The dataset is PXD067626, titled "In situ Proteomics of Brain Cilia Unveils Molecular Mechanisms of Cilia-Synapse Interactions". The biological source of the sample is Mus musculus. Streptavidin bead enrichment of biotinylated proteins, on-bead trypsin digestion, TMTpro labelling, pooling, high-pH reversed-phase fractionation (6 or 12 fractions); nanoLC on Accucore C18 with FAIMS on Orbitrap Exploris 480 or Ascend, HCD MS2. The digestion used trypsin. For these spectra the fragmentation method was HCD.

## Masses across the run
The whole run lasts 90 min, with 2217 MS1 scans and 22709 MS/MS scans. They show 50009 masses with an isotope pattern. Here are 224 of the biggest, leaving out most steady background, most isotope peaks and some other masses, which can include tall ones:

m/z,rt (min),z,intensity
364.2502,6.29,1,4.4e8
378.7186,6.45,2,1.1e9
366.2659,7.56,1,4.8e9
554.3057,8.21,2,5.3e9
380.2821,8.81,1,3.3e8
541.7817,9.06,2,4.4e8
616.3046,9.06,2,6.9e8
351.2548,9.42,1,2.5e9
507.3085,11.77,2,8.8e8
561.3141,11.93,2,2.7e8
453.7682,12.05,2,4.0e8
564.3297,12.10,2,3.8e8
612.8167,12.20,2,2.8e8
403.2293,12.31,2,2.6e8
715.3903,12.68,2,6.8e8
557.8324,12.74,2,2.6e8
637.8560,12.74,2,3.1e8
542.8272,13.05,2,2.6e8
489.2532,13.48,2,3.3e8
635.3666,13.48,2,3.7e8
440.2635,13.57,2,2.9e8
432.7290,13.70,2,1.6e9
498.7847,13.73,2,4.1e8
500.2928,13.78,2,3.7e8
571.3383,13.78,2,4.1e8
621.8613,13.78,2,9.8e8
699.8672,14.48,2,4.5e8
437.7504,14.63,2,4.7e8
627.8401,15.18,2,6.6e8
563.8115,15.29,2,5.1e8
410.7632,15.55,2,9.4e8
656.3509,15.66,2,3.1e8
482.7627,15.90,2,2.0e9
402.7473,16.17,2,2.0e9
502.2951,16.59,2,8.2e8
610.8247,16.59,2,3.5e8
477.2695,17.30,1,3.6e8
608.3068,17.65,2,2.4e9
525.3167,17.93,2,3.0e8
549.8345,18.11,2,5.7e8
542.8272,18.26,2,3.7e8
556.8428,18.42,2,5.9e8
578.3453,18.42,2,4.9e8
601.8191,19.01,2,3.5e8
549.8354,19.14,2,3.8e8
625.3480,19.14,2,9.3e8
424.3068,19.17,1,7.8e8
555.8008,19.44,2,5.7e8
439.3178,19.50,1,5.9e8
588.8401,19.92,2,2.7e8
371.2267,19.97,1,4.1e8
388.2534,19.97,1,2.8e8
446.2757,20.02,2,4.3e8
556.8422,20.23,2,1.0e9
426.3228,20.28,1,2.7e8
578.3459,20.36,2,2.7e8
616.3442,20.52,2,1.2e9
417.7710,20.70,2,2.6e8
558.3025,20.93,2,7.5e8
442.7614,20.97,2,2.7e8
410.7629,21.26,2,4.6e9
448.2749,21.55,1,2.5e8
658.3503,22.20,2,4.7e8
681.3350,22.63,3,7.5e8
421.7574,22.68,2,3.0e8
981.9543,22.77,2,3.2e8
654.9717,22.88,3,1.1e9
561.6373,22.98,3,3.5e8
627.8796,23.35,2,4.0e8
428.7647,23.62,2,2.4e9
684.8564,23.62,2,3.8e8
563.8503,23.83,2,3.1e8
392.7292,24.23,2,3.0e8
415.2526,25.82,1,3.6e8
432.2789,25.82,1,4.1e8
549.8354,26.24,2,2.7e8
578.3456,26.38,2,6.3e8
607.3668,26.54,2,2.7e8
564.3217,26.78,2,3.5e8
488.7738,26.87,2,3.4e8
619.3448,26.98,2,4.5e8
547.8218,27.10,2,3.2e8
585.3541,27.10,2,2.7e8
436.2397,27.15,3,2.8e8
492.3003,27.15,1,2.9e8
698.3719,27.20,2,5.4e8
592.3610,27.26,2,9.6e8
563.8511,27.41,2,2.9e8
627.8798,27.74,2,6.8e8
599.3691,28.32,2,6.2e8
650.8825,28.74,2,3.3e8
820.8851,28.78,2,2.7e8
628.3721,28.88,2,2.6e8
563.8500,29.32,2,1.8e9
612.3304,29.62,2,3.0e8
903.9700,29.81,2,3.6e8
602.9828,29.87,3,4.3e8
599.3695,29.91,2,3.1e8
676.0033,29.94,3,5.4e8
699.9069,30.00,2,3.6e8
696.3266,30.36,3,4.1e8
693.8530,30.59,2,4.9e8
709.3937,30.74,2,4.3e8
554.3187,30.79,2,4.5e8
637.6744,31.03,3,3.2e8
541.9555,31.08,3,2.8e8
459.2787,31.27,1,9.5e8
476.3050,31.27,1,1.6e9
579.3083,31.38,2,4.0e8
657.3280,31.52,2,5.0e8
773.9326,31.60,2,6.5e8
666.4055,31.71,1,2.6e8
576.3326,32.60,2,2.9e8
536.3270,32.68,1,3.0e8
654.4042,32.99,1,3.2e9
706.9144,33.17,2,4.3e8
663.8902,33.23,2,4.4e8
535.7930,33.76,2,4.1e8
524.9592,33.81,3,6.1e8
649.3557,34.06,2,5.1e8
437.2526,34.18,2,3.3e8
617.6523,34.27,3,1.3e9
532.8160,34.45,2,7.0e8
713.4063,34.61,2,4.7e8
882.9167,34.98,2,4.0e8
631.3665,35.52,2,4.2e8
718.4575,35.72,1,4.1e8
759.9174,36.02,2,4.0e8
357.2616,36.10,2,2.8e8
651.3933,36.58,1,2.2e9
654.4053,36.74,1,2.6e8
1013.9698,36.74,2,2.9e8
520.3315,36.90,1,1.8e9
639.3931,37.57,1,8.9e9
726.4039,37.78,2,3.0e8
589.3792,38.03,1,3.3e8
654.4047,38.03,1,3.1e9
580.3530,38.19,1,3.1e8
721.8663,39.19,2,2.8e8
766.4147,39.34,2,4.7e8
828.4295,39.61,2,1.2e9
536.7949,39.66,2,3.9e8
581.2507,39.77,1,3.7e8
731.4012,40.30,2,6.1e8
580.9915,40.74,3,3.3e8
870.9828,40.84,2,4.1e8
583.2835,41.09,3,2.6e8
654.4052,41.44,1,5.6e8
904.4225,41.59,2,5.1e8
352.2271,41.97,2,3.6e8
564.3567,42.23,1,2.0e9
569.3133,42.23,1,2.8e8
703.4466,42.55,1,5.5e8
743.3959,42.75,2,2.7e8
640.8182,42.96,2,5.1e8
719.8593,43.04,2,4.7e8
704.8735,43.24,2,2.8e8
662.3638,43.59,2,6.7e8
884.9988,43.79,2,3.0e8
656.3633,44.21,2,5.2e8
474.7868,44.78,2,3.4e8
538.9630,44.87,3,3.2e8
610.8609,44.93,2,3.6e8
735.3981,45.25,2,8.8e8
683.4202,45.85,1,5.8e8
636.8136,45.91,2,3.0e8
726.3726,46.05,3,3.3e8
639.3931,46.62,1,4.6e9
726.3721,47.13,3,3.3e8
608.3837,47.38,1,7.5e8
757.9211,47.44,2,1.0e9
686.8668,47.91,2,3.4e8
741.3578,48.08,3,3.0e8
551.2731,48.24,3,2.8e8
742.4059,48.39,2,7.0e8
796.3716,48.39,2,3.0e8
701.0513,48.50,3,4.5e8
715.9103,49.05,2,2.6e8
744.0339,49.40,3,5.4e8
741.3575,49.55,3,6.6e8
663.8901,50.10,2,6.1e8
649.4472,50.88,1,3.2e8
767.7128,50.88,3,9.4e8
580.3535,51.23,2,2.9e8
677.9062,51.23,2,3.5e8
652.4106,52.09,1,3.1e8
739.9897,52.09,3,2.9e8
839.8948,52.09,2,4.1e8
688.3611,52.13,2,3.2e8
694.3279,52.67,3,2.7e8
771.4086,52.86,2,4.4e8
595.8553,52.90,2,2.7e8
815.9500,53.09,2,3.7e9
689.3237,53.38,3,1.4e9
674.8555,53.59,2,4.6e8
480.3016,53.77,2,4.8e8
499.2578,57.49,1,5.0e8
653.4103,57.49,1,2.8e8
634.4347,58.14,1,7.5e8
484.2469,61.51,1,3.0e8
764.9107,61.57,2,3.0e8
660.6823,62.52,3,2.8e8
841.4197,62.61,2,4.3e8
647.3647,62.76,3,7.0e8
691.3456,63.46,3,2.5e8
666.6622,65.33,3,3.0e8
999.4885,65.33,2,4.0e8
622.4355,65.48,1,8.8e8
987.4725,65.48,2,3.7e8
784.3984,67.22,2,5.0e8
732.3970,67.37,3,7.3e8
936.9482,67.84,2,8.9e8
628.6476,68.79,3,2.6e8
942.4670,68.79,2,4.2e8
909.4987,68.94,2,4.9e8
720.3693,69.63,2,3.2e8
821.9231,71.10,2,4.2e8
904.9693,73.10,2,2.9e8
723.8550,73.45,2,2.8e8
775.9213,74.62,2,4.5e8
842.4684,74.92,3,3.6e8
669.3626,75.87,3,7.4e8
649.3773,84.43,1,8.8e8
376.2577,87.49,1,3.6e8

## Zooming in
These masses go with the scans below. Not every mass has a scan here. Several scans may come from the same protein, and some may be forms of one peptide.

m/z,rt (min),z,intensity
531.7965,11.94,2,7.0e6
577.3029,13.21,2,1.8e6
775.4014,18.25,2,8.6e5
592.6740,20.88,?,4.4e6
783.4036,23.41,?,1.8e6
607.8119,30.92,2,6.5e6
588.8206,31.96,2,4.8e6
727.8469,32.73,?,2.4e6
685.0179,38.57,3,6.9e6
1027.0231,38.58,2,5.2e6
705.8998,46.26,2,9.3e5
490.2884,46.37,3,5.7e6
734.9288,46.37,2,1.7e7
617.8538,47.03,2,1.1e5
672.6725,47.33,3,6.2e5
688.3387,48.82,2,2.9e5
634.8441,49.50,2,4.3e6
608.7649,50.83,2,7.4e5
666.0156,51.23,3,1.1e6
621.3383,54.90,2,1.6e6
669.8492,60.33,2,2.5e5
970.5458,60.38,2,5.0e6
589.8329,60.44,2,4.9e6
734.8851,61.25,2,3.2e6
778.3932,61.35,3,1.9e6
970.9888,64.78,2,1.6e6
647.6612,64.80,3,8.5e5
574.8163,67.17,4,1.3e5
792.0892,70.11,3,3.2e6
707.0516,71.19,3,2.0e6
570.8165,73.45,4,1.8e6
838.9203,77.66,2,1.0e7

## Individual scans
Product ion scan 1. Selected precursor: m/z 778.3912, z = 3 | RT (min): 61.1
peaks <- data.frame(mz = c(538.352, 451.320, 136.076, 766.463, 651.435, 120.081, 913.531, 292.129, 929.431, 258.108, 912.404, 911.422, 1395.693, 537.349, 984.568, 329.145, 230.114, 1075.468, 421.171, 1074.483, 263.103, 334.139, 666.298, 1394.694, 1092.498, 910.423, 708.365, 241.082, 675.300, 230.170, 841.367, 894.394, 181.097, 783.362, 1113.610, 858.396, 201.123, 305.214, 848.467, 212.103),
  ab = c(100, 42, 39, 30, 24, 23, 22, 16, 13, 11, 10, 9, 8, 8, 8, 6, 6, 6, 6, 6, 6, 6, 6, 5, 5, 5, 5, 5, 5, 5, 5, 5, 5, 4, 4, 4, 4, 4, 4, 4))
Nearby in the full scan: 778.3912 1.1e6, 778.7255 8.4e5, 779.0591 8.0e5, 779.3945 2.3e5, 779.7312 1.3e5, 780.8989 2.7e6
Fragment assignments: y1 +K(+304.21) = 451.320; y2 +S = 538.352; y3 +I = 651.435; y4 +D = 766.463; y5 +F = 913.531; y6 +A = 984.568; y7 +E = 1113.610; b2 +QT = 230.114; b8 = 858.396; b9 +A = 929.431; b10 +Y = 1092.498; b2-H2O = 212.103; b7-H2O = 783.362; b8-NH3 = 841.367; b9-H2O = 911.422; b9-NH3 = 912.404; b10-H2O = 1074.483; b10-NH3 = 1075.468; int. IS = 201.123; int. QE = 258.108; int. FD = 263.103; int. YQ = 292.129; int. QEA = 329.145; int. AFD = 334.139; int. YQE = 421.171; imm. F = 120.081; imm. Y = 136.076; tag ion = 305.214
Proposed sequence: QTIENSQGAYQEAFDISK(+304.21)
Match probability: 0.99

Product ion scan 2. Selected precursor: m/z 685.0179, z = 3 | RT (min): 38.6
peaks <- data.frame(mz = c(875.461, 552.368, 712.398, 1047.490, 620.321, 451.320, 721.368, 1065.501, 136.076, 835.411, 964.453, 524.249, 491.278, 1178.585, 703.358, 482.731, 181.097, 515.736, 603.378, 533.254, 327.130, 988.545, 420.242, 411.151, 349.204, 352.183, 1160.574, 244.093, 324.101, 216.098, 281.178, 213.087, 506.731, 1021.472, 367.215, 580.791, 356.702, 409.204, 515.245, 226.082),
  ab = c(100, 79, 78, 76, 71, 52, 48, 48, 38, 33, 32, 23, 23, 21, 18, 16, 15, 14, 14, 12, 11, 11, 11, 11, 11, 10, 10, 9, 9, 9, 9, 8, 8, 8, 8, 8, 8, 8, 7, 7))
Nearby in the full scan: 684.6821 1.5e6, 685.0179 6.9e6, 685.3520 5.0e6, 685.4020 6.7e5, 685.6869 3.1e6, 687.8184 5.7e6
Fragment assignments: y1 +K(+304.21) = 451.320; y2 +T = 552.368; y3 +C(+57.02) = 712.398; y3 2+ = 356.702; y4 +Y = 875.461; y5 +I = 988.545; b1 +(+304.21)-D = 420.242; b2 +A = 491.278; b3 +E = 620.321; b4 +T = 721.368; b5 +N = 835.411; b6 +E = 964.453; b7 +T = 1065.501; b8 +I = 1178.585; b4-H2O = 703.358; b7-H2O = 1047.490; b8-H2O = 1160.574; int. TN = 216.098; int. NE-H2O = 226.082; int. NE = 244.093; int. YC(+57.02) = 324.101; imm. Y = 136.076
Proposed sequence: (+304.21)-DAETNETIYC(+57.02)TK(+304.21)
Match probability: 0.99

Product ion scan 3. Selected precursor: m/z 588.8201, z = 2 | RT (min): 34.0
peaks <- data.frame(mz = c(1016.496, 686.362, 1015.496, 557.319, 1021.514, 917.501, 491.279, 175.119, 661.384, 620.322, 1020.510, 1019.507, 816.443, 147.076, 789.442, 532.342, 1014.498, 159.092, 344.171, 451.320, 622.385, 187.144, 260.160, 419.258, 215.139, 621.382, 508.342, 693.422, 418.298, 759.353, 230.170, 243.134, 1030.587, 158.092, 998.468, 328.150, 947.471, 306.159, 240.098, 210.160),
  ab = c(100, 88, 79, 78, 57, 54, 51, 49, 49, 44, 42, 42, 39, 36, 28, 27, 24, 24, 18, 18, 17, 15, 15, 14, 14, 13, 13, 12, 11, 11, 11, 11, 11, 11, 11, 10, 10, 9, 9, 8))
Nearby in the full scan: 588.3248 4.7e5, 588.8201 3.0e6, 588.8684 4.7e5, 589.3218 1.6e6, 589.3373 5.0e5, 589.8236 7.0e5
Fragment assignments: y1 +R = 175.119; y4 +PVW = 557.319; y5 +E = 686.362; b2 +(+304.21)-AD = 491.279; b3 +E = 620.322; b5 +PV = 816.443; y1-NH3 = 158.092; y2-NH3 = 344.171; imm. W = 159.092
Proposed sequence: (+304.21)-ADEPVWR
Match probability: 0.95

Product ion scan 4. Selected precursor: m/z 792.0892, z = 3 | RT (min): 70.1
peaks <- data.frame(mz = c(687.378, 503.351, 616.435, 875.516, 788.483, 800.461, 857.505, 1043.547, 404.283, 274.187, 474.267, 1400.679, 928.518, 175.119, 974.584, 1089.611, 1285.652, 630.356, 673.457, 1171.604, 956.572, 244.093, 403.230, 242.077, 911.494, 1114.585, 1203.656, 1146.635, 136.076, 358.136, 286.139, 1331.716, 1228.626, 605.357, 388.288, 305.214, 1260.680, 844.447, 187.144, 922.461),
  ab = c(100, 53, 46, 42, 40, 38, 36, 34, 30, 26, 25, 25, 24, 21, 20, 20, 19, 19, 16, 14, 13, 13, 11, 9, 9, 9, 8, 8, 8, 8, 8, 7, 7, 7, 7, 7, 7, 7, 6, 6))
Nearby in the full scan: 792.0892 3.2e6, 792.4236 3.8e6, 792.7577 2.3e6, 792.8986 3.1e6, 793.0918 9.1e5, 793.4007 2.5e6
Fragment assignments: y1 +R = 175.119; y2 +V = 274.187; y3 +E = 403.230; y4 +A = 474.267; y6 +GV = 630.356; y7 +G = 687.378; y8 +L = 800.461; y9 +Q = 928.518; y10 +D = 1043.547; y11 +A = 1114.585; y12 +G = 1171.604; y13 +G = 1228.626; y14 +G = 1285.652; y15 +D = 1400.679; b1 +(+304.21)-V = 404.283; b2 +V = 503.351; b3 +L = 616.435; b4 +G = 673.457; b5 +D = 788.483; b6 +S = 875.516; b7 +V = 974.584; b8 +D = 1089.611; b9 +G = 1146.635; b10 +G = 1203.656; b11 +G = 1260.680; b12 +A = 1331.716; y9-NH3 = 911.494; b6-H2O = 857.505; b7-H2O = 956.572; int. DQ = 244.093; int. LGD = 286.139; tag ion = 305.214
Proposed sequence: (+304.21)-VVLGDSVDGGGADQLGGVAEVR
Match probability: 0.99

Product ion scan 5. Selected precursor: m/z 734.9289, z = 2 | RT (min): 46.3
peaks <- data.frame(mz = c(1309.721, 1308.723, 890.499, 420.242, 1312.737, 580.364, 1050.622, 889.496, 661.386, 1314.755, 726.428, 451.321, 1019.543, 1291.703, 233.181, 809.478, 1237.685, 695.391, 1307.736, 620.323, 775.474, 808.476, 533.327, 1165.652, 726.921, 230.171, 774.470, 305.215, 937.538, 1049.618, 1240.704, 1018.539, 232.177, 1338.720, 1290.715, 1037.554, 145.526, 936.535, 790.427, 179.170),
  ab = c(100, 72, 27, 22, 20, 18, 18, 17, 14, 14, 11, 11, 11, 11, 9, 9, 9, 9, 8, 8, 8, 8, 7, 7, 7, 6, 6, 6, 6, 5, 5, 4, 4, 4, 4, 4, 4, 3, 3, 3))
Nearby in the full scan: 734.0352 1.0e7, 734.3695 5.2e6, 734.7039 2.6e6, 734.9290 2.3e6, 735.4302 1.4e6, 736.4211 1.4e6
Fragment assignments: y1 +K(+304.21) = 451.321; y2 +E = 580.364; y3 +D = 695.391; y4 +L = 808.476; y5 +Q = 936.535; y6 +L = 1049.618; b1 +(+304.21)-D = 420.242; b2 +L = 533.327; b3 +Q = 661.386; b4 +L = 774.470; b5 +D = 889.496; b6 +E = 1018.539; tag ion = 305.215
Proposed sequence: (+304.21)-DLQLDEK(+304.21)
Match probability: 0.99

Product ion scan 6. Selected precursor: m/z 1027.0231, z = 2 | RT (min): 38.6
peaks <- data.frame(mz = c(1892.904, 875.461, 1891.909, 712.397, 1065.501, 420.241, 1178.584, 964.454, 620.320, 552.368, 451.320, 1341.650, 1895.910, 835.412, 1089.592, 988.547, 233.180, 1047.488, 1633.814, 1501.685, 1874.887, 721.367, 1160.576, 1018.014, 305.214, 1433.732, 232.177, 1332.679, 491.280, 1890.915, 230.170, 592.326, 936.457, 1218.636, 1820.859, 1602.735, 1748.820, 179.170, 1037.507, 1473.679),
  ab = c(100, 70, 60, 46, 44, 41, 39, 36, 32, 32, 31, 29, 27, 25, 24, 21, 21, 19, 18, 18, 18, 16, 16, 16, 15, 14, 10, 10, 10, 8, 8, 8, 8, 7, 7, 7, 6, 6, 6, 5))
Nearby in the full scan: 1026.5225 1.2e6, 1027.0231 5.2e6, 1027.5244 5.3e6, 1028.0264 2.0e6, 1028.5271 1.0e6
The same neutral mass as scan 2, in a different charge state and at about the same time. The peaks in common include that scan's b6, b7, b8, y1, y2, y3, y4 and y5.
Fragment assignments: y1 +K(+304.21) = 451.320; y2 +T = 552.368; y3 +C(+57.02) = 712.397; y4 +Y = 875.461; y5 +I = 988.547; y6 +T = 1089.592; y7 +E = 1218.636; y8 +N = 1332.679; y9 +T = 1433.732; y11 +AE = 1633.814; b1 +(+304.21)-D = 420.241; b2 +A = 491.280; b3 +E = 620.320; b4 +T = 721.367; b5 +N = 835.412; b6 +E = 964.454; b7 +T = 1065.501; b8 +I = 1178.584; b9 +Y = 1341.650; b10 +C(+57.02) = 1501.685; b11 +T = 1602.735; b7-H2O = 1047.488; b8-H2O = 1160.576; a3 = 592.326; a6 = 936.457; a7 = 1037.507; a10 = 1473.679; parent-H2O 2+ = 1018.014; tag ion = 305.214
Proposed sequence: (+304.21)-DAETNETIYC(+57.02)TK(+304.21)
Match probability: 0.99

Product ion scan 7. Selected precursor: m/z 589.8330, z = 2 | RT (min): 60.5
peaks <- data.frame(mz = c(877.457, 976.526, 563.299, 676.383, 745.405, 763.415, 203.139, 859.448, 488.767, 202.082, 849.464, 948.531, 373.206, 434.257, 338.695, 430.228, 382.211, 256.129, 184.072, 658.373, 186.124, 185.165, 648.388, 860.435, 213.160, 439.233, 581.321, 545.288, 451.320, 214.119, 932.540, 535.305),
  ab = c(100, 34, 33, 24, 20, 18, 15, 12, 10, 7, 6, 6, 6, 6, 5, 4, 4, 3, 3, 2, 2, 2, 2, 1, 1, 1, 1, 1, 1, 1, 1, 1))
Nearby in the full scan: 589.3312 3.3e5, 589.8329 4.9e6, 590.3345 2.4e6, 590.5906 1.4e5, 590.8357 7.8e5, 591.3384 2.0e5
Fragment assignments: y2 +LA = 203.139; y7 = 745.405; b1 +(+304.21)-E = 434.257; b2 +E = 563.299; b3 +L = 676.383; b4 +S = 763.415; b5 +N = 877.457; b6 +V = 976.526; b2-H2O = 545.288; b3-H2O = 658.373; b5-H2O = 859.448; b5-NH3 = 860.435; a2 = 535.305; a3 = 648.388; a5 = 849.464; a6 = 948.531; parent-NH3 2+ = 581.321; int. SN-H2O = 184.072; int. VL-CO = 185.165; int. NV-CO = 186.124; int. SN = 202.082; int. VL = 213.160; int. NV = 214.119
Proposed sequence: (+304.21)-EELSNVLA
Match probability: 0.99

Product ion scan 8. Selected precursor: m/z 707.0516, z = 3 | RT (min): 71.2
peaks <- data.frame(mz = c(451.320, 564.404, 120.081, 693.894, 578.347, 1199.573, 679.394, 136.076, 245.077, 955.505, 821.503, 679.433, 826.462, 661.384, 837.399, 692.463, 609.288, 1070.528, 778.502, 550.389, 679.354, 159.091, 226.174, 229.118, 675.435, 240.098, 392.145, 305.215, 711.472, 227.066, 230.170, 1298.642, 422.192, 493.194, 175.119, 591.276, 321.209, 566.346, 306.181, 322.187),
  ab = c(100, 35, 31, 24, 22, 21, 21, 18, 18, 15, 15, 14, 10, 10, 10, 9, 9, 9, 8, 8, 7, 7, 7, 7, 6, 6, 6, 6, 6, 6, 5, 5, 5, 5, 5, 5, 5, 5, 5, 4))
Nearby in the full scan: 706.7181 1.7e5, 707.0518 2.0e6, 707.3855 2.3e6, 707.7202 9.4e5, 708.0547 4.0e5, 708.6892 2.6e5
Fragment assignments: y1 +K(+304.21) = 451.320; y2 +I = 564.404; y3 +Q = 692.463; y4 +E = 821.503; b3 +(+304.21)-SSV = 578.347; b4 +T = 679.394; b5 +F = 826.462; b6 +E = 955.505; b7 +D = 1070.528; b8 +E = 1199.573; b9 +V = 1298.642; y3-NH3 = 675.435; b4-H2O = 661.384; int. ED-H2O = 227.066; int. EV = 229.118; int. ED = 245.077; int. FED = 392.145; int. TFED = 493.194; imm. F = 120.081; tag ion = 305.215
Proposed sequence: (+304.21)-SSVTFEDEVEQIK(+304.21)
Match probability: 0.99

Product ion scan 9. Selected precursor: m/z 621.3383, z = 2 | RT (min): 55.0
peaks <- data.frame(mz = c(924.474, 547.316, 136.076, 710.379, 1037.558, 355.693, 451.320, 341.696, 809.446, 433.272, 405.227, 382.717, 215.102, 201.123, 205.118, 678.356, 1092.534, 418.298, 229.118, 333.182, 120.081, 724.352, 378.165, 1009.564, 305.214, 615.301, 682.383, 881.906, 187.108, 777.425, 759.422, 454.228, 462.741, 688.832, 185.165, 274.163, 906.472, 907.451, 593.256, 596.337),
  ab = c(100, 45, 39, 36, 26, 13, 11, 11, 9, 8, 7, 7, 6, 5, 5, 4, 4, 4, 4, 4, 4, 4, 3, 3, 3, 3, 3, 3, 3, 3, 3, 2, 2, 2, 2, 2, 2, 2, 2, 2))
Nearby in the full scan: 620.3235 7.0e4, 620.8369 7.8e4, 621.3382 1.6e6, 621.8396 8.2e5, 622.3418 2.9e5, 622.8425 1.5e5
Fragment assignments: y2 +VS = 205.118; b1 +(+304.21)-Q = 433.272; b2 +N = 547.316; b3 +Y = 710.379; b4 +V = 809.446; b5 +D = 924.474; b6 +L = 1037.558; y2-H2O = 187.108; b5-H2O = 906.472; b5-NH3 = 907.451; a3 = 682.383; a6 = 1009.564; int. DL-CO = 201.123; int. VD = 215.102; int. DL = 229.118; int. YVD = 378.165; imm. Y = 136.076; tag ion = 305.214
Proposed sequence: (+304.21)-QNYVDLVS
Match probability: 0.99

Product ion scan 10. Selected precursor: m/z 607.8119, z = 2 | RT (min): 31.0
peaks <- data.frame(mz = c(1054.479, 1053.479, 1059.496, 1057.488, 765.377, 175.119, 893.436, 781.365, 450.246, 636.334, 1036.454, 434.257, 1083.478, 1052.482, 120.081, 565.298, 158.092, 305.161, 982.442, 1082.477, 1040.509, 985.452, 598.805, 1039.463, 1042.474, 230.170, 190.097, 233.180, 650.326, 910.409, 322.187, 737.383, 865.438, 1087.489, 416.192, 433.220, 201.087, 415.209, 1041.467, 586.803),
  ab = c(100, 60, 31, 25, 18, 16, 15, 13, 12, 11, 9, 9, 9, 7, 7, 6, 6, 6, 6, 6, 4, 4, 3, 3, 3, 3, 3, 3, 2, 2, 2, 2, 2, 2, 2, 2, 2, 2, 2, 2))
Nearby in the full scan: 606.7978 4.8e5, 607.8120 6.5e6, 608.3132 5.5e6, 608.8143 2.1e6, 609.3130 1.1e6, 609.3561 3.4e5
Fragment assignments: y1 +R = 175.119; y2 +F = 322.187; y3 +Q = 450.246; y5 +AE = 650.326; y6 +M = 781.365; b1 +(+304.21)-E = 434.257; b2 +M = 565.298; b3 +A = 636.334; b4 +E = 765.377; b5 +Q = 893.436; b6 +F = 1040.509; y1-NH3 = 158.092; y2-NH3 = 305.161; y3-NH3 = 433.220; a4 = 737.383; a5 = 865.438; parent-H2O 2+ = 598.805; imm. F = 120.081
Proposed sequence: (+304.21)-EMAEQFR
Match probability: 0.99

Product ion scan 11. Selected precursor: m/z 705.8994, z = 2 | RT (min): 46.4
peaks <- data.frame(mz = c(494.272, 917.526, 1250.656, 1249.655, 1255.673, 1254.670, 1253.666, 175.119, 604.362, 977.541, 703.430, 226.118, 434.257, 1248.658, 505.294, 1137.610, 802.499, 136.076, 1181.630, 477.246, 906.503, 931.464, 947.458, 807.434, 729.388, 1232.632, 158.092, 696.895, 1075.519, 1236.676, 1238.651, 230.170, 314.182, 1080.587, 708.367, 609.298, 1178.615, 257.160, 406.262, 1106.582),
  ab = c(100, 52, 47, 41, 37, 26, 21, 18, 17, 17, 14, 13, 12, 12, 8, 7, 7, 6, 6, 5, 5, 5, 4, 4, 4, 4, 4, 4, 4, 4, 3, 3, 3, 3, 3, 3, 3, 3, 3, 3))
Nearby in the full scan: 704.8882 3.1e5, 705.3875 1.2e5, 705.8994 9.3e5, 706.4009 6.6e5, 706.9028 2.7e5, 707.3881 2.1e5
Fragment assignments: y1 +R = 175.119; y4 +YGV = 494.272; y5 +D = 609.298; y6 +V = 708.367; y7 +V = 807.434; y8 +V = 906.503; y9 +A = 977.541; b1 +(+304.21)-E = 434.257; b2 +A = 505.294; b3 +V = 604.362; b4 +V = 703.430; b5 +V = 802.499; b6 +D = 917.526; b7 +Y = 1080.587; b8 +G = 1137.610; b9 +V = 1236.676; y1-NH3 = 158.092; y2-NH3 = 257.160; y3-NH3 = 314.182; y4-NH3 = 477.246; a1 = 406.262; parent-H2O 2+ = 696.895; imm. Y = 136.076
Proposed sequence: (+304.21)-EAVVVDYGVR
Match probability: 0.99

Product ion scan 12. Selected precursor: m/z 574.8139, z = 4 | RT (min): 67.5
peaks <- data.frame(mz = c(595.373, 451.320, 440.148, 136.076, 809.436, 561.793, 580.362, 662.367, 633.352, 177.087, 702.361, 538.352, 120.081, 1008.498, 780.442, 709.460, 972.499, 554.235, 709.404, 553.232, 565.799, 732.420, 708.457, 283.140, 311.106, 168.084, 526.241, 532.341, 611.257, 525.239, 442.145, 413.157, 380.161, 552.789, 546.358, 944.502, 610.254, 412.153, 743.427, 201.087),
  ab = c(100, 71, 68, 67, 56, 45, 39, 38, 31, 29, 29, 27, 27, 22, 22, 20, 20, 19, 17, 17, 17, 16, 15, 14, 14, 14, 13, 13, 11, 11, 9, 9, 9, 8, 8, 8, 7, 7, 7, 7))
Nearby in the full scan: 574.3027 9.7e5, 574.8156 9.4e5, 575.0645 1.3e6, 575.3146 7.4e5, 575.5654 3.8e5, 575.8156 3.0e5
Fragment assignments: y1 +K(+304.21) = 451.320; y2 +E = 580.362; y3 +E = 709.404; y4 +A = 780.442; b4 = 633.352; b5 +V = 732.420; b7 +M(+15.99)E = 1008.498; b7-CH4SO = 944.502; int. PAN = 283.140
Proposed sequence: (+304.21)-AAGEVM(+15.99)EPANLLAEEK(+304.21)
Match probability: 0.90

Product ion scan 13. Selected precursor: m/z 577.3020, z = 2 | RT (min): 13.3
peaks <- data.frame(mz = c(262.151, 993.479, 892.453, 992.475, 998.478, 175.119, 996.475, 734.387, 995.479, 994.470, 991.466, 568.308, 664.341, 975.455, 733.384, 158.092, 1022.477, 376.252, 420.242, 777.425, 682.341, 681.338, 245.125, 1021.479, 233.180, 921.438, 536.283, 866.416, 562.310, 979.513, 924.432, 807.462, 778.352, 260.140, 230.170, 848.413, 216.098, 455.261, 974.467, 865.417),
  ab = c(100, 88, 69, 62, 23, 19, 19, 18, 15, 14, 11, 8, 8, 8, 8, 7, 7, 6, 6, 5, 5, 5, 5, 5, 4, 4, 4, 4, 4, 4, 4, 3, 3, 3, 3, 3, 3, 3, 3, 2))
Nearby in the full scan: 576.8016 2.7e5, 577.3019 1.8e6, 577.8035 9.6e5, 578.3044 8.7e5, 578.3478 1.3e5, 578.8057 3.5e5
Fragment assignments: y1 +R = 175.119; y2 +S = 262.151; y6 = 778.352; b1 +(+304.21)-A = 376.252; b2 +C(+57.02) = 536.283; b3 +Q = 664.341; b4 +L = 777.425; b5 +D = 892.453; y1-NH3 = 158.092; y2-NH3 = 245.125
Proposed sequence: (+304.21)-AC(+57.02)QLDSR
Match probability: 0.99

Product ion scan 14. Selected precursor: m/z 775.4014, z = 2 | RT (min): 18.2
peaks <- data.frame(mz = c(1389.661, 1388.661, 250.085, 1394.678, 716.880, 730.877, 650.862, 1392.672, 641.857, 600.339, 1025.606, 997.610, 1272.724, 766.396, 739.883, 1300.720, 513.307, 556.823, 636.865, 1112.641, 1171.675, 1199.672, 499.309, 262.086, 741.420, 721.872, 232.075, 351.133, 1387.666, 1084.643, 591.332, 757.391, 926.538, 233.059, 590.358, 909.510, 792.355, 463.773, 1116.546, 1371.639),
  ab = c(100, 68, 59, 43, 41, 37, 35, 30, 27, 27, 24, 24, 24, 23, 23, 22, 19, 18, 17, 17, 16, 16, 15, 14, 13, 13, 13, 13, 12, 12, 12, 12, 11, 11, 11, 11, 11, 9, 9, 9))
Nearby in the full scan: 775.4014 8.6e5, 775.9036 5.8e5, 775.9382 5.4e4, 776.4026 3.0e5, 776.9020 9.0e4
Fragment assignments: y2 +C(+57.02)A = 250.085; y3 +T = 351.133; y8 = 792.355; y11 +RPA = 1116.546; b2 +(+304.21)-ER = 590.358; b6 = 926.538; b6 2+ = 463.773; b7 +V = 1025.606; b7 2+ = 513.307; b8 +S = 1112.641; b8 2+ = 556.823; b9 +S = 1199.672; b9 2+ = 600.339; b10 +T = 1300.720; b10 2+ = 650.862; b11 2+ +C(+57.02) = 730.877; y2-H2O = 232.075; b4-NH3 = 741.420; b6-NH3 = 909.510; b9-H2O 2+ = 591.332; b10-H2O 2+ = 641.857; b11-H2O 2+ = 721.872; a7 = 997.610; a8 = 1084.643; a9 = 1171.675; a10 = 1272.724; parent-H2O 2+ = 766.396; int. TC(+57.02) = 262.086
Proposed sequence: (+304.21)-ERPAPAVSSTC(+57.02)A
Match probability: 0.99

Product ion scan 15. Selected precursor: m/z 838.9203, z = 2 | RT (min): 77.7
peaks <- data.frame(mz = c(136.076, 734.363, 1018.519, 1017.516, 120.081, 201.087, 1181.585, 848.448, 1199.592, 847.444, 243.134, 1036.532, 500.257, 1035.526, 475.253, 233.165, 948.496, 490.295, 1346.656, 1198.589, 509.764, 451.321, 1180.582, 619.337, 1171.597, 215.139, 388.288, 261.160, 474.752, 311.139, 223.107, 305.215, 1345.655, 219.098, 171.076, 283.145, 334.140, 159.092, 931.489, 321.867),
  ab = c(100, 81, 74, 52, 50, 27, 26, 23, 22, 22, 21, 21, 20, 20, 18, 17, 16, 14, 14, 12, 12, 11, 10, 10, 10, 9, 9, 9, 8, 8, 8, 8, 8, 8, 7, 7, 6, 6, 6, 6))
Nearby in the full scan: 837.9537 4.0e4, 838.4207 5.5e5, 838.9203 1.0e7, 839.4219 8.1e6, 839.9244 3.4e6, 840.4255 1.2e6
Fragment assignments: y2 +EA = 219.098; b2 +(+304.21)-GQ = 490.295; b3 +E = 619.337; b4 +D = 734.363; b5 +L = 847.444; b6 +T = 948.496; b7 +S = 1035.526; b8 +Y = 1198.589; b9 +F = 1345.655; y2-H2O = 201.087; b7-H2O = 1017.516; b8-H2O = 1180.582; int. LT = 215.139; int. FL-CO = 233.165; int. LE = 243.134; int. FL = 261.160; int. YF-CO = 283.145; int. YF = 311.139; imm. F = 120.081; imm. Y = 136.076; tag ion = 305.215; b5 13C = 848.448; b7 13C = 1036.532
Proposed sequence: (+304.21)-GQEDLTSYFLEA
Match probability: 0.99

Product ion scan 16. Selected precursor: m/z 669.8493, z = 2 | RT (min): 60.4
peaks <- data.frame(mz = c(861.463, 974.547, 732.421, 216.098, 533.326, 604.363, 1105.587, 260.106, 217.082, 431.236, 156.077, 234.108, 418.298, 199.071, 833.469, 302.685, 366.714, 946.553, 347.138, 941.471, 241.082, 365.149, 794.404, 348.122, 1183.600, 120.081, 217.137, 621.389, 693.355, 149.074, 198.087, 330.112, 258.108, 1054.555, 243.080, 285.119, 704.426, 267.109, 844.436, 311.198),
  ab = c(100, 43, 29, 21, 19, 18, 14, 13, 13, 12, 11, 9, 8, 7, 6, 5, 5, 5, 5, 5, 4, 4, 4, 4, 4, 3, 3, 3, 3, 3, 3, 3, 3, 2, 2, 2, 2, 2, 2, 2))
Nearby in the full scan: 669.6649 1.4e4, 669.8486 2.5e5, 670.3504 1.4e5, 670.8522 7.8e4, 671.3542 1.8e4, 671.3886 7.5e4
Fragment assignments: y2 +QS = 234.108; y3 +M = 365.149; b1 +(+304.21)-I = 418.298; b2 +D = 533.326; b3 +A = 604.363; b4 +Q = 732.421; b5 +E = 861.463; b6 +I = 974.547; b7 +M = 1105.587; y2-H2O = 216.098; y2-NH3 = 217.082; y3-H2O = 347.138; y3-NH3 = 348.122; b5-NH3 = 844.436; a4 = 704.426; a5 = 833.469; a6 = 946.553; int. QE = 258.108; int. MQ = 260.106
Proposed sequence: (+304.21)-IDAQEIMQS
Match probability: 0.99

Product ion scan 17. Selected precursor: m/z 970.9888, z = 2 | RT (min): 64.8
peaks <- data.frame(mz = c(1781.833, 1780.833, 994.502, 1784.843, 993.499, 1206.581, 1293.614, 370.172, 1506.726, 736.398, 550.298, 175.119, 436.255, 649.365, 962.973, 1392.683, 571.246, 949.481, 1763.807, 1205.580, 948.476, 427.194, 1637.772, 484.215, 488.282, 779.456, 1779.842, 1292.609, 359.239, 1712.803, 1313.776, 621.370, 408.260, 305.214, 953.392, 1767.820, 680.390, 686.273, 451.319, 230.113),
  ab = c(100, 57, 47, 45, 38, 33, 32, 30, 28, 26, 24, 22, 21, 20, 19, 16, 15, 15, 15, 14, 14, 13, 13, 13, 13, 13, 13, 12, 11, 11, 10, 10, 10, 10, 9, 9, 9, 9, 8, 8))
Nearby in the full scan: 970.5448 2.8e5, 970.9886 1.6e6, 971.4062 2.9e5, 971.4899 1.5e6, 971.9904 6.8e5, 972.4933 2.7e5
Fragment assignments: y1 +R = 175.119; y3 +LA = 359.239; y4 +E = 488.282; y8 = 993.499; y10 +PD = 1205.580; y11 +S = 1292.609; b1 +(+304.21)-M = 436.255; b2 +N = 550.298; b3 +V = 649.365; b4 +S = 736.398; b6 +PD = 948.476; a1 = 408.260; a3 = 621.370; tag ion = 305.214; b6 13C = 949.481; y8 13C = 994.502
Proposed sequence: (+304.21)-MNVSPDVNYEELAR
Match probability: 0.99

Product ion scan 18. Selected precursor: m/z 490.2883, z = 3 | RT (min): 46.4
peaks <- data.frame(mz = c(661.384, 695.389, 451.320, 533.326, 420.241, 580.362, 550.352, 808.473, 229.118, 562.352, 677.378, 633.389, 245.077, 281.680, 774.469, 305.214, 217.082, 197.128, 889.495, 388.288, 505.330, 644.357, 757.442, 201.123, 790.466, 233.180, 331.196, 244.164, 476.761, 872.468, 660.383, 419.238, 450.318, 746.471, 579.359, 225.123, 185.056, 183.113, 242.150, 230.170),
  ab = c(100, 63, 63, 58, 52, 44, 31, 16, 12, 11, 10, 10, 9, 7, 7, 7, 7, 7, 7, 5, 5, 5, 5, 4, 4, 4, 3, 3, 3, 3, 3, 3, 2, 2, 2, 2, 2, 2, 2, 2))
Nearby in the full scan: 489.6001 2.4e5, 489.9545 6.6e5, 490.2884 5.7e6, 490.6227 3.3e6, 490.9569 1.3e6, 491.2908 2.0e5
The same neutral mass as scan 5, in a different charge state and at about the same time. Shared peaks include that scan's b2, b3, b4, b5, y1, y2, y3 and y4.
Fragment assignments: y1 +K(+304.21) = 451.320; y2 +E = 580.362; y3 +D = 695.389; y4 +L = 808.473; b1 +(+304.21)-D = 420.241; b2 +L = 533.326; b3 +Q = 661.384; b4 +L = 774.469; b5 +D = 889.495; y2-H2O = 562.352; y2-H2O 2+ = 281.680; y3-H2O = 677.378; y4-H2O = 790.466; b3-NH3 = 644.357; b4-NH3 = 757.442; b5-NH3 = 872.468; a2 = 505.330; a3 = 633.389; a4 = 746.471; int. LD-CO = 201.123; int. DE-CO = 217.082; int. LD = 229.118; int. LQ = 242.150; int. DE = 245.077; tag ion = 305.214
Proposed sequence: (+304.21)-DLQLDEK(+304.21)
Match probability: 0.99

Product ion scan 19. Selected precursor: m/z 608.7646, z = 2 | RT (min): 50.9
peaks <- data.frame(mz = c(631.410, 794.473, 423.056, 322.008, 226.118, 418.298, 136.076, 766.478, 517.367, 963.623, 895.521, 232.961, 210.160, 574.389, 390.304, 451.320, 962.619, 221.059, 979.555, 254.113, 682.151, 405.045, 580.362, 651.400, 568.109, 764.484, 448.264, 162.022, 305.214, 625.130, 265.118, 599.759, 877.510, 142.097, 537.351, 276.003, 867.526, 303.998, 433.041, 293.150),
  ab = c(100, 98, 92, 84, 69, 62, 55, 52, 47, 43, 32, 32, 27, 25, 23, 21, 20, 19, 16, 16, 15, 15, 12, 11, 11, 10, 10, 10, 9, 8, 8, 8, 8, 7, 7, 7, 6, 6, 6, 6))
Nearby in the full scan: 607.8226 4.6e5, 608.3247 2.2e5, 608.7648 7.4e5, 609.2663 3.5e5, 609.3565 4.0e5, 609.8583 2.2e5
Fragment assignments: no ion series assigned
Proposed sequence: no reliable match

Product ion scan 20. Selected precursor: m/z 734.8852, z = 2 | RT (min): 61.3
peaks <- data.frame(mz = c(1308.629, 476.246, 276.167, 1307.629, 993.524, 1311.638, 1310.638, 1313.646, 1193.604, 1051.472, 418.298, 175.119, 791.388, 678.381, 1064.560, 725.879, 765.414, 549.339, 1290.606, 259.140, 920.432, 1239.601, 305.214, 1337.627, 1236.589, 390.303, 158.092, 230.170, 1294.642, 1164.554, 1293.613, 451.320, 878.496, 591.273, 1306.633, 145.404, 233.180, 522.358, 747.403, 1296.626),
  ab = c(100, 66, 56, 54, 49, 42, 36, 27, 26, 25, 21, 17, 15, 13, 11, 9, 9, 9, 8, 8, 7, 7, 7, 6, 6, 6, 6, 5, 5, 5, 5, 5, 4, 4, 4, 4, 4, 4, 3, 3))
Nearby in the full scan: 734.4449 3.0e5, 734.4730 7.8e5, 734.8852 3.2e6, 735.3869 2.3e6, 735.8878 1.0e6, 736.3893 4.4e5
Fragment assignments: y1 +R = 175.119; y2 +T = 276.167; y4 +AE = 476.246; y5 +D = 591.273; y7 +SL = 791.388; y8 +E = 920.432; y9 +M = 1051.472; b1 +(+304.21)-L = 418.298; b2 +M = 549.339; b3 +E = 678.381; b4 +S = 765.414; b5 +L = 878.496; b6 +D = 993.524; b7 +A = 1064.560; b8 +E = 1193.604; b9 +T = 1294.642; y1-NH3 = 158.092; y2-NH3 = 259.140; b4-H2O = 747.403; a1 = 390.303; parent-H2O 2+ = 725.879; tag ion = 305.214
Proposed sequence: (+304.21)-LMESLDAETR
Match probability: 0.99

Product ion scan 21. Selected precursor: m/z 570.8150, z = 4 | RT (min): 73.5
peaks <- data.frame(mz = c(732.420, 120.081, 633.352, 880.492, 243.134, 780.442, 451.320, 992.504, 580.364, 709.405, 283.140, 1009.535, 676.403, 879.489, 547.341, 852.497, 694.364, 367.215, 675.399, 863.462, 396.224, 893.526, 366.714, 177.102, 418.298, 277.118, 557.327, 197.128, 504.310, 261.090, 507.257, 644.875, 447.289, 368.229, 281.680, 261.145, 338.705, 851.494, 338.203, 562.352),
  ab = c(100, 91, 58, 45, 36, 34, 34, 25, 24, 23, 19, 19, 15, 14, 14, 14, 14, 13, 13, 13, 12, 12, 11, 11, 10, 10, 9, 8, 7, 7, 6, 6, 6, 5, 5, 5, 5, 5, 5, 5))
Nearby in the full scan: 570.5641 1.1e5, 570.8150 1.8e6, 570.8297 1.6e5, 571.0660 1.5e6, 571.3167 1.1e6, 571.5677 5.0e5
Against scan 12, this peptide measures about 16.00 Da lighter. The peaks in common include scan 12's b4, b5, y1, y2, y3 and y4. Moved by the same mass: that scan's b7 to 992.504.
Fragment assignments: y1 +K(+304.21) = 451.320; y2 +E = 580.364; y3 +E = 709.405; y4 +A = 780.442; y5 +L = 893.526; y9 2+ = 644.875; b2 +(+304.21)-AA = 447.289; b3 +G = 504.310; b4 +E = 633.352; b5 +V = 732.420; b6 +M = 863.462; b7 +E = 992.504; y2-H2O = 562.352; y2-H2O 2+ = 281.680; int. ME = 261.090; int. PAN = 283.140; int. PANL = 396.224
Proposed sequence: (+304.21)-AAGEVMEPANLLAEEK(+304.21)
Match probability: 0.99

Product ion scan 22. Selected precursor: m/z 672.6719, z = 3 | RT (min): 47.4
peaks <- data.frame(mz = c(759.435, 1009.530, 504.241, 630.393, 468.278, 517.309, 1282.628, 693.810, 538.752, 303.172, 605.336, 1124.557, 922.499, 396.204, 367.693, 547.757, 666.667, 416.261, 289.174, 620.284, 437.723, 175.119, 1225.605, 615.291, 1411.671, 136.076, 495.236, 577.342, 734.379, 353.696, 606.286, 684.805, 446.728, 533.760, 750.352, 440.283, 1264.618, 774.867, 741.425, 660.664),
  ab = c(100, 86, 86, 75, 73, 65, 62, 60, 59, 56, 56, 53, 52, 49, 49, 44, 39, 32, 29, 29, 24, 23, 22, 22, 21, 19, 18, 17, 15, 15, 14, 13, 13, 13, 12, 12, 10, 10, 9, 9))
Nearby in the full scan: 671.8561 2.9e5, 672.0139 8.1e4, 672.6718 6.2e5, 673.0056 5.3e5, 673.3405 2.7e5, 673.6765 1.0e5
Fragment assignments: y1 +R = 175.119; y4 +GLA = 416.261; y5 +T = 517.309; y6 +L = 630.393; y7 +E = 759.435; y8 +Y = 922.499; y9 +S = 1009.530; y10 +D = 1124.557; y11 +T = 1225.605; y12 +G = 1282.628; y13 +E = 1411.671; y14 2+ +H = 774.867; b1 +(+304.21)-Y = 468.278; b2 +H = 605.336; b2 2+ = 303.172; b3 +E = 734.379; b3 2+ = 367.693; b4 2+ +G = 396.204; b5 2+ +T = 446.728; b6 2+ +D = 504.241; b7 2+ +S = 547.757; b9 2+ +YE = 693.810; b10 2+ +L = 750.352; y7-H2O = 741.425; y12-H2O = 1264.618; b5-H2O 2+ = 437.723; b6-H2O 2+ = 495.236; b7-H2O 2+ = 538.752; b8-H2O 2+ = 620.284; b9-H2O 2+ = 684.805; a1 = 440.283; a2 = 577.342; parent-H2O 3+ = 666.667; imm. Y = 136.076
Proposed sequence: (+304.21)-YHEGTDSYELTGLAR
Match probability: 0.99

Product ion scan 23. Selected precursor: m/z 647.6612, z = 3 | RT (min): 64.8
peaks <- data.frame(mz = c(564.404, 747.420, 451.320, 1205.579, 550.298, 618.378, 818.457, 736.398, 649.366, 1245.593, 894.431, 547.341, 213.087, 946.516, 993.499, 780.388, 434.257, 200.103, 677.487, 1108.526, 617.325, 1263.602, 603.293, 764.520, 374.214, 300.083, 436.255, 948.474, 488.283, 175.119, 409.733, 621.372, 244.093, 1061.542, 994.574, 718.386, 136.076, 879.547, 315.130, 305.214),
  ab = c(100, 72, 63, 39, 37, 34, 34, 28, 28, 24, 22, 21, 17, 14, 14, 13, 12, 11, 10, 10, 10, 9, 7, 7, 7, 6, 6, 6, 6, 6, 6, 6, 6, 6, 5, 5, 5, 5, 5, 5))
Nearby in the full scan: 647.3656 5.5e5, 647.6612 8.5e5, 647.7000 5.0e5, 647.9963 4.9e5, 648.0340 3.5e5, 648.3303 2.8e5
Same neutral mass as scan 17, in a different charge state and at about the same time. The peaks in common include scan 17's b2, b3, b4, b6, y1, y4, y8 and y10.
Fragment assignments: y1 +R = 175.119; y4 +ELA = 488.283; y5 +E = 617.325; y6 +Y = 780.388; y7 +N = 894.431; y8 +V = 993.499; y9 +D = 1108.526; y10 +P = 1205.579; y10 2+ = 603.293; b1 +(+304.21)-M = 436.255; b2 +N = 550.298; b3 +V = 649.366; b4 +S = 736.398; b6 +PD = 948.474; b4-H2O = 718.386; a3 = 621.372; imm. Y = 136.076; tag ion = 305.214
Proposed sequence: (+304.21)-MNVSPDVNYEELAR
Match probability: 0.99

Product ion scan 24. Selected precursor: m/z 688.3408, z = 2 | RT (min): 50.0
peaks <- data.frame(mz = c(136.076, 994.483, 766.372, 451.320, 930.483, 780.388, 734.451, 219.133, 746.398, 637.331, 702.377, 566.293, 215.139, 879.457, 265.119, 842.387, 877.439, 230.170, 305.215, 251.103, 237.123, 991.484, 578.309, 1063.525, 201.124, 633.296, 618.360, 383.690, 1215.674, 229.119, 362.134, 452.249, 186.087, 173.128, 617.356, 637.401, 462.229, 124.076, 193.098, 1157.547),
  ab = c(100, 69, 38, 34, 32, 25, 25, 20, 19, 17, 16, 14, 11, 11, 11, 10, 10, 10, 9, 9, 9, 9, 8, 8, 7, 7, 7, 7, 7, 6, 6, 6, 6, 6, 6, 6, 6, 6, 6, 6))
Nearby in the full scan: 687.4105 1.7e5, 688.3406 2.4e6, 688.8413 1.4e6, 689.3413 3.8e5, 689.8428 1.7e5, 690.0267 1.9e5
Fragment assignments: y2 +TV = 219.133; b1 +(+304.21)-M(+15.99) = 452.249; b2 +N = 566.293; b3 +A = 637.331; b4 +E = 766.372; b5 +L = 879.457; b6 +D = 994.483; b7 +Y = 1157.547; y2-H2O = 201.124; b4-CH4SO = 702.377; b6-CH4SO = 930.483; int. NA = 186.087; int. LD = 229.119; int. YT-CO = 237.123; int. YT = 265.119; imm. Y = 136.076; tag ion = 305.215
Proposed sequence: (+304.21)-M(+15.99)NAELDYTV
Match probability: 0.99

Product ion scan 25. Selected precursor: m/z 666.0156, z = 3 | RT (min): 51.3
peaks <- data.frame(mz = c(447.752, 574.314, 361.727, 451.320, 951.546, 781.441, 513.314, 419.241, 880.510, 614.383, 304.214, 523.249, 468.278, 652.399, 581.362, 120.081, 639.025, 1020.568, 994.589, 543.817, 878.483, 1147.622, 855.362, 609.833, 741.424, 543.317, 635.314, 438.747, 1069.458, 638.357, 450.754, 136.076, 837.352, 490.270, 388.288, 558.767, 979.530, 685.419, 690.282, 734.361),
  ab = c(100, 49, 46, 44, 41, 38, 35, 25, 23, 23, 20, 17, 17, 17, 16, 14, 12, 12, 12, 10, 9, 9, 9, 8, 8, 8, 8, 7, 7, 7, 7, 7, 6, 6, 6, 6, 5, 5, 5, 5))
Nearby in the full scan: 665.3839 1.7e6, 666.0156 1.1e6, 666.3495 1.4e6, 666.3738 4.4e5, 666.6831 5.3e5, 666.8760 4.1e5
Fragment assignments: y1 +K(+304.21) = 451.320; y2 2+ +R = 304.214; y3 2+ +D = 361.727; y4 2+ +D = 419.241; y5 2+ +G = 447.752; y6 2+ +C(+47.98) = 523.249; y7 2+ +A = 558.767; b1 +(+304.21)-Y = 468.278; b2 +L = 581.362; b3 +A = 652.399; b4 +E = 781.441; b5 +V = 880.510; b6 +A = 951.546; y5-H2O 2+ = 438.747; imm. Y = 136.076
Proposed sequence: (+304.21)-YLAEVAC(+47.98)GDDRK(+304.21)
Match probability: 0.90

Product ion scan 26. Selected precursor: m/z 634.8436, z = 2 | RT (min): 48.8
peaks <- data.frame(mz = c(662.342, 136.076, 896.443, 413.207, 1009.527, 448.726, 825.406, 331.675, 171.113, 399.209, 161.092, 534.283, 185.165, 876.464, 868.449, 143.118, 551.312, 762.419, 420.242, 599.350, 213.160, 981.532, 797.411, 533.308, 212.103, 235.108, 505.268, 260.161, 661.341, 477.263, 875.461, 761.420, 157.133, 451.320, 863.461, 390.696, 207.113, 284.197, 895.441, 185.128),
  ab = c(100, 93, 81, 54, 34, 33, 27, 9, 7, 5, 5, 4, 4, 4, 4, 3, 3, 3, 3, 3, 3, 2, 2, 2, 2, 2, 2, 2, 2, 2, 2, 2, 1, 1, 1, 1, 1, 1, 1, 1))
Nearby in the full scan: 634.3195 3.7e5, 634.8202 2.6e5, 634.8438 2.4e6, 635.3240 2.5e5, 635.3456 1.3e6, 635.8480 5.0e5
Fragment assignments: y2 +AA = 161.092; y3 +V = 260.161; b1 +(+304.21)-D = 420.242; b2 +G = 477.263; b3 +G = 534.283; b4 +Q = 662.342; b5 +Y = 825.406; b6 +A = 896.443; b7 +L = 1009.527; a5 = 797.411; a6 = 868.449; a7 = 981.532; int. VA-CO = 143.118; int. AL-CO = 157.133; int. VA = 171.113; int. AL = 185.128; int. LV-CO = 185.165; int. YA-CO = 207.113; int. LV = 213.160; int. YA = 235.108; int. ALV = 284.197; imm. Y = 136.076
Proposed sequence: (+304.21)-DGGQYALVAA
Match probability: 0.99

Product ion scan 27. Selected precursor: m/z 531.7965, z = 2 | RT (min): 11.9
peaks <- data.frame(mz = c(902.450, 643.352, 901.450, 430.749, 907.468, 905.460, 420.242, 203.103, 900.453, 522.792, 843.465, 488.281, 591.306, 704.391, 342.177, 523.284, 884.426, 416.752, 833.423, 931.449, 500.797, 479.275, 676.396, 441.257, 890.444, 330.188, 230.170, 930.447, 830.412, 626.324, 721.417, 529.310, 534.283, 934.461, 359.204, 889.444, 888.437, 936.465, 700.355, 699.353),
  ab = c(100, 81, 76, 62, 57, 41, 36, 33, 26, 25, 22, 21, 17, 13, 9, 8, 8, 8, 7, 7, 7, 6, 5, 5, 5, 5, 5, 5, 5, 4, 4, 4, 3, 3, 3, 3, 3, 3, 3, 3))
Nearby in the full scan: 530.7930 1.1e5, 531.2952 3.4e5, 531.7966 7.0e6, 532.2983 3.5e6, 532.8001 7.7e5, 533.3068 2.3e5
Fragment assignments: y2 +PS = 203.103; y3 +R = 359.204; y5 +GI = 529.310; y6 +N = 643.352; b1 +(+304.21)-D = 420.242; b2 +N = 534.283; b3 +G = 591.306; b4 +I = 704.391; b5 2+ +R = 430.749; b6 2+ +P = 479.275; y3-NH3 = 342.177; y6-NH3 = 626.324; b5-NH3 = 843.465; a4 = 676.396; parent-H2O 2+ = 522.792; parent-NH3 2+ = 523.284; int. NGIR = 441.257
Proposed sequence: (+304.21)-DNGIRPS
Match probability: 0.99

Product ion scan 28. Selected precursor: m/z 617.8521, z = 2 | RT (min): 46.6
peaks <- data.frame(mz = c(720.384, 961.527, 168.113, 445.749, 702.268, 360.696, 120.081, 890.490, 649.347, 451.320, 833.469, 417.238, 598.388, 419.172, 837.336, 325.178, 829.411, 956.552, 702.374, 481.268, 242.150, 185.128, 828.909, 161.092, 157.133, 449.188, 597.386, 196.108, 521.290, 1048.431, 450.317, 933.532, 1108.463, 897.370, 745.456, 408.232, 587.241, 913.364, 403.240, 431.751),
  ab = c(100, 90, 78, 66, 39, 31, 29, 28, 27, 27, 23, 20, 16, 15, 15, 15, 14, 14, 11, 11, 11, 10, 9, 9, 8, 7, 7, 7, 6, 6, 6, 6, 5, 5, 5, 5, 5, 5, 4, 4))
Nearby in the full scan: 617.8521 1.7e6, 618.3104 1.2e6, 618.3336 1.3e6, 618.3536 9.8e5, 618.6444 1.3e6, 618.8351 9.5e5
Fragment assignments: y2 +AA = 161.092; b2 +(+304.21)-SE = 521.290; b3 +Q = 649.347; b4 +A = 720.384; b5 +I = 833.469; b6 +G = 890.490; b7 +A = 961.527; b4-H2O = 702.374; a7 = 933.532; int. AIG = 242.150
Proposed sequence: (+304.21)-SEQAIGAIAA
Match probability: 0.99

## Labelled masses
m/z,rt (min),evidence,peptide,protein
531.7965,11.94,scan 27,(+304.21)-DNGIRPS,Hadhb
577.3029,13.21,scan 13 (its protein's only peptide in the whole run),(+304.21)-AC(+57.02)QLDSR,Fbxo3 (rests on one peptide)
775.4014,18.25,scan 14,(+304.21)-ERPAPAVSSTC(+57.02)A,Eprs1
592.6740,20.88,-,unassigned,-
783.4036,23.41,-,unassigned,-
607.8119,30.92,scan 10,(+304.21)-EMAEQFR,Faf1
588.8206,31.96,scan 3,(+304.21)-ADEPVWR,Plxnc1
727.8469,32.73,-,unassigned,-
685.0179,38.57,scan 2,(+304.21)-DAETNETIYC(+57.02)TK(+304.21),Ralgapa1
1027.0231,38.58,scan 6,(+304.21)-DAETNETIYC(+57.02)TK(+304.21),Ralgapa1
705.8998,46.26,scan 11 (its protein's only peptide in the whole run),(+304.21)-EAVVVDYGVR,Man2a2 (rests on one peptide)
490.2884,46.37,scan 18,(+304.21)-DLQLDEK(+304.21),Ralgapa1
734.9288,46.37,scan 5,(+304.21)-DLQLDEK(+304.21),Ralgapa1
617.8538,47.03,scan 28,(+304.21)-SEQAIGAIAA,Plxnc1
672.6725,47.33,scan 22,(+304.21)-YHEGTDSYELTGLAR,Atp6v1d
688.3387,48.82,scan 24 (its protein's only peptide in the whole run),(+304.21)-M(+15.99)NAELDYTV,Gltp (rests on one peptide)
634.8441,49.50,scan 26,(+304.21)-DGGQYALVAA,Hadhb
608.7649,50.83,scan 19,unassigned,-
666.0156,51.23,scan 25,(+304.21)-YLAEVAC(+47.98)GDDRK(+304.21),Ywhaq
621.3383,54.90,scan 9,(+304.21)-QNYVDLVS,Eci2
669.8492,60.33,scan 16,(+304.21)-IDAQEIMQS,Slc25a25 (or a close relative)
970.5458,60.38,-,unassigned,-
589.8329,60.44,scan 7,(+304.21)-EELSNVLA,Rpl36
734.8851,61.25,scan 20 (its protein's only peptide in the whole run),(+304.21)-LMESLDAETR,Mipep (rests on one peptide)
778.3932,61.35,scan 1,QTIENSQGAYQEAFDISK(+304.21),Ywhaq
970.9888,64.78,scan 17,(+304.21)-MNVSPDVNYEELAR,Psmc3
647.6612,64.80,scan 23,(+304.21)-MNVSPDVNYEELAR,Psmc3
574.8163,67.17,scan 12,(+304.21)-AAGEVM(+15.99)EPANLLAEEK(+304.21),Atp6v1d
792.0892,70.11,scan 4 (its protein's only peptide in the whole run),(+304.21)-VVLGDSVDGGGADQLGGVAEVR,Camlg (rests on one peptide)
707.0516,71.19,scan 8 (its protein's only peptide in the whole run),(+304.21)-SSVTFEDEVEQIK(+304.21),Gpr161 (rests on one peptide)
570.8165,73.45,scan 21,(+304.21)-AAGEVMEPANLLAEEK(+304.21),Atp6v1d
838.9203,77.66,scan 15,(+304.21)-GQEDLTSYFLEA,Ralgapa1

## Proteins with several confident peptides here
- Scans 1 and 25: 2 peptides of 14-3-3 protein theta (Ywhaq, P68254). These scans cover residues 128-157 of its 245 residues.
- Scans 2, 5, 6, 15 and 18: 3 peptides of Ral GTPase-activating protein subunit alpha-1 (Ralgapa1, Q6GYP7). These scans cover residues 202-213, 284-295 and 1016-1022 of its 2035 residues.
- Scans 3 and 28: 2 peptides of Plexin-C1 (Plxnc1, Q9QZC2). These scans cover residues 35-51 of its 1574 residues.
- Scans 12, 21 and 22: 2 peptides of V-type proton ATPase subunit D (Atp6v1d, P57746). These scans cover residues 112-126 and 225-240 of its 247 residues.
- Scans 26 and 27: 2 peptides of Trifunctional enzyme subunit beta, mitochondrial (Hadhb, Q99JY0). These scans cover residues 279-285 and 449-458 of its 475 residues.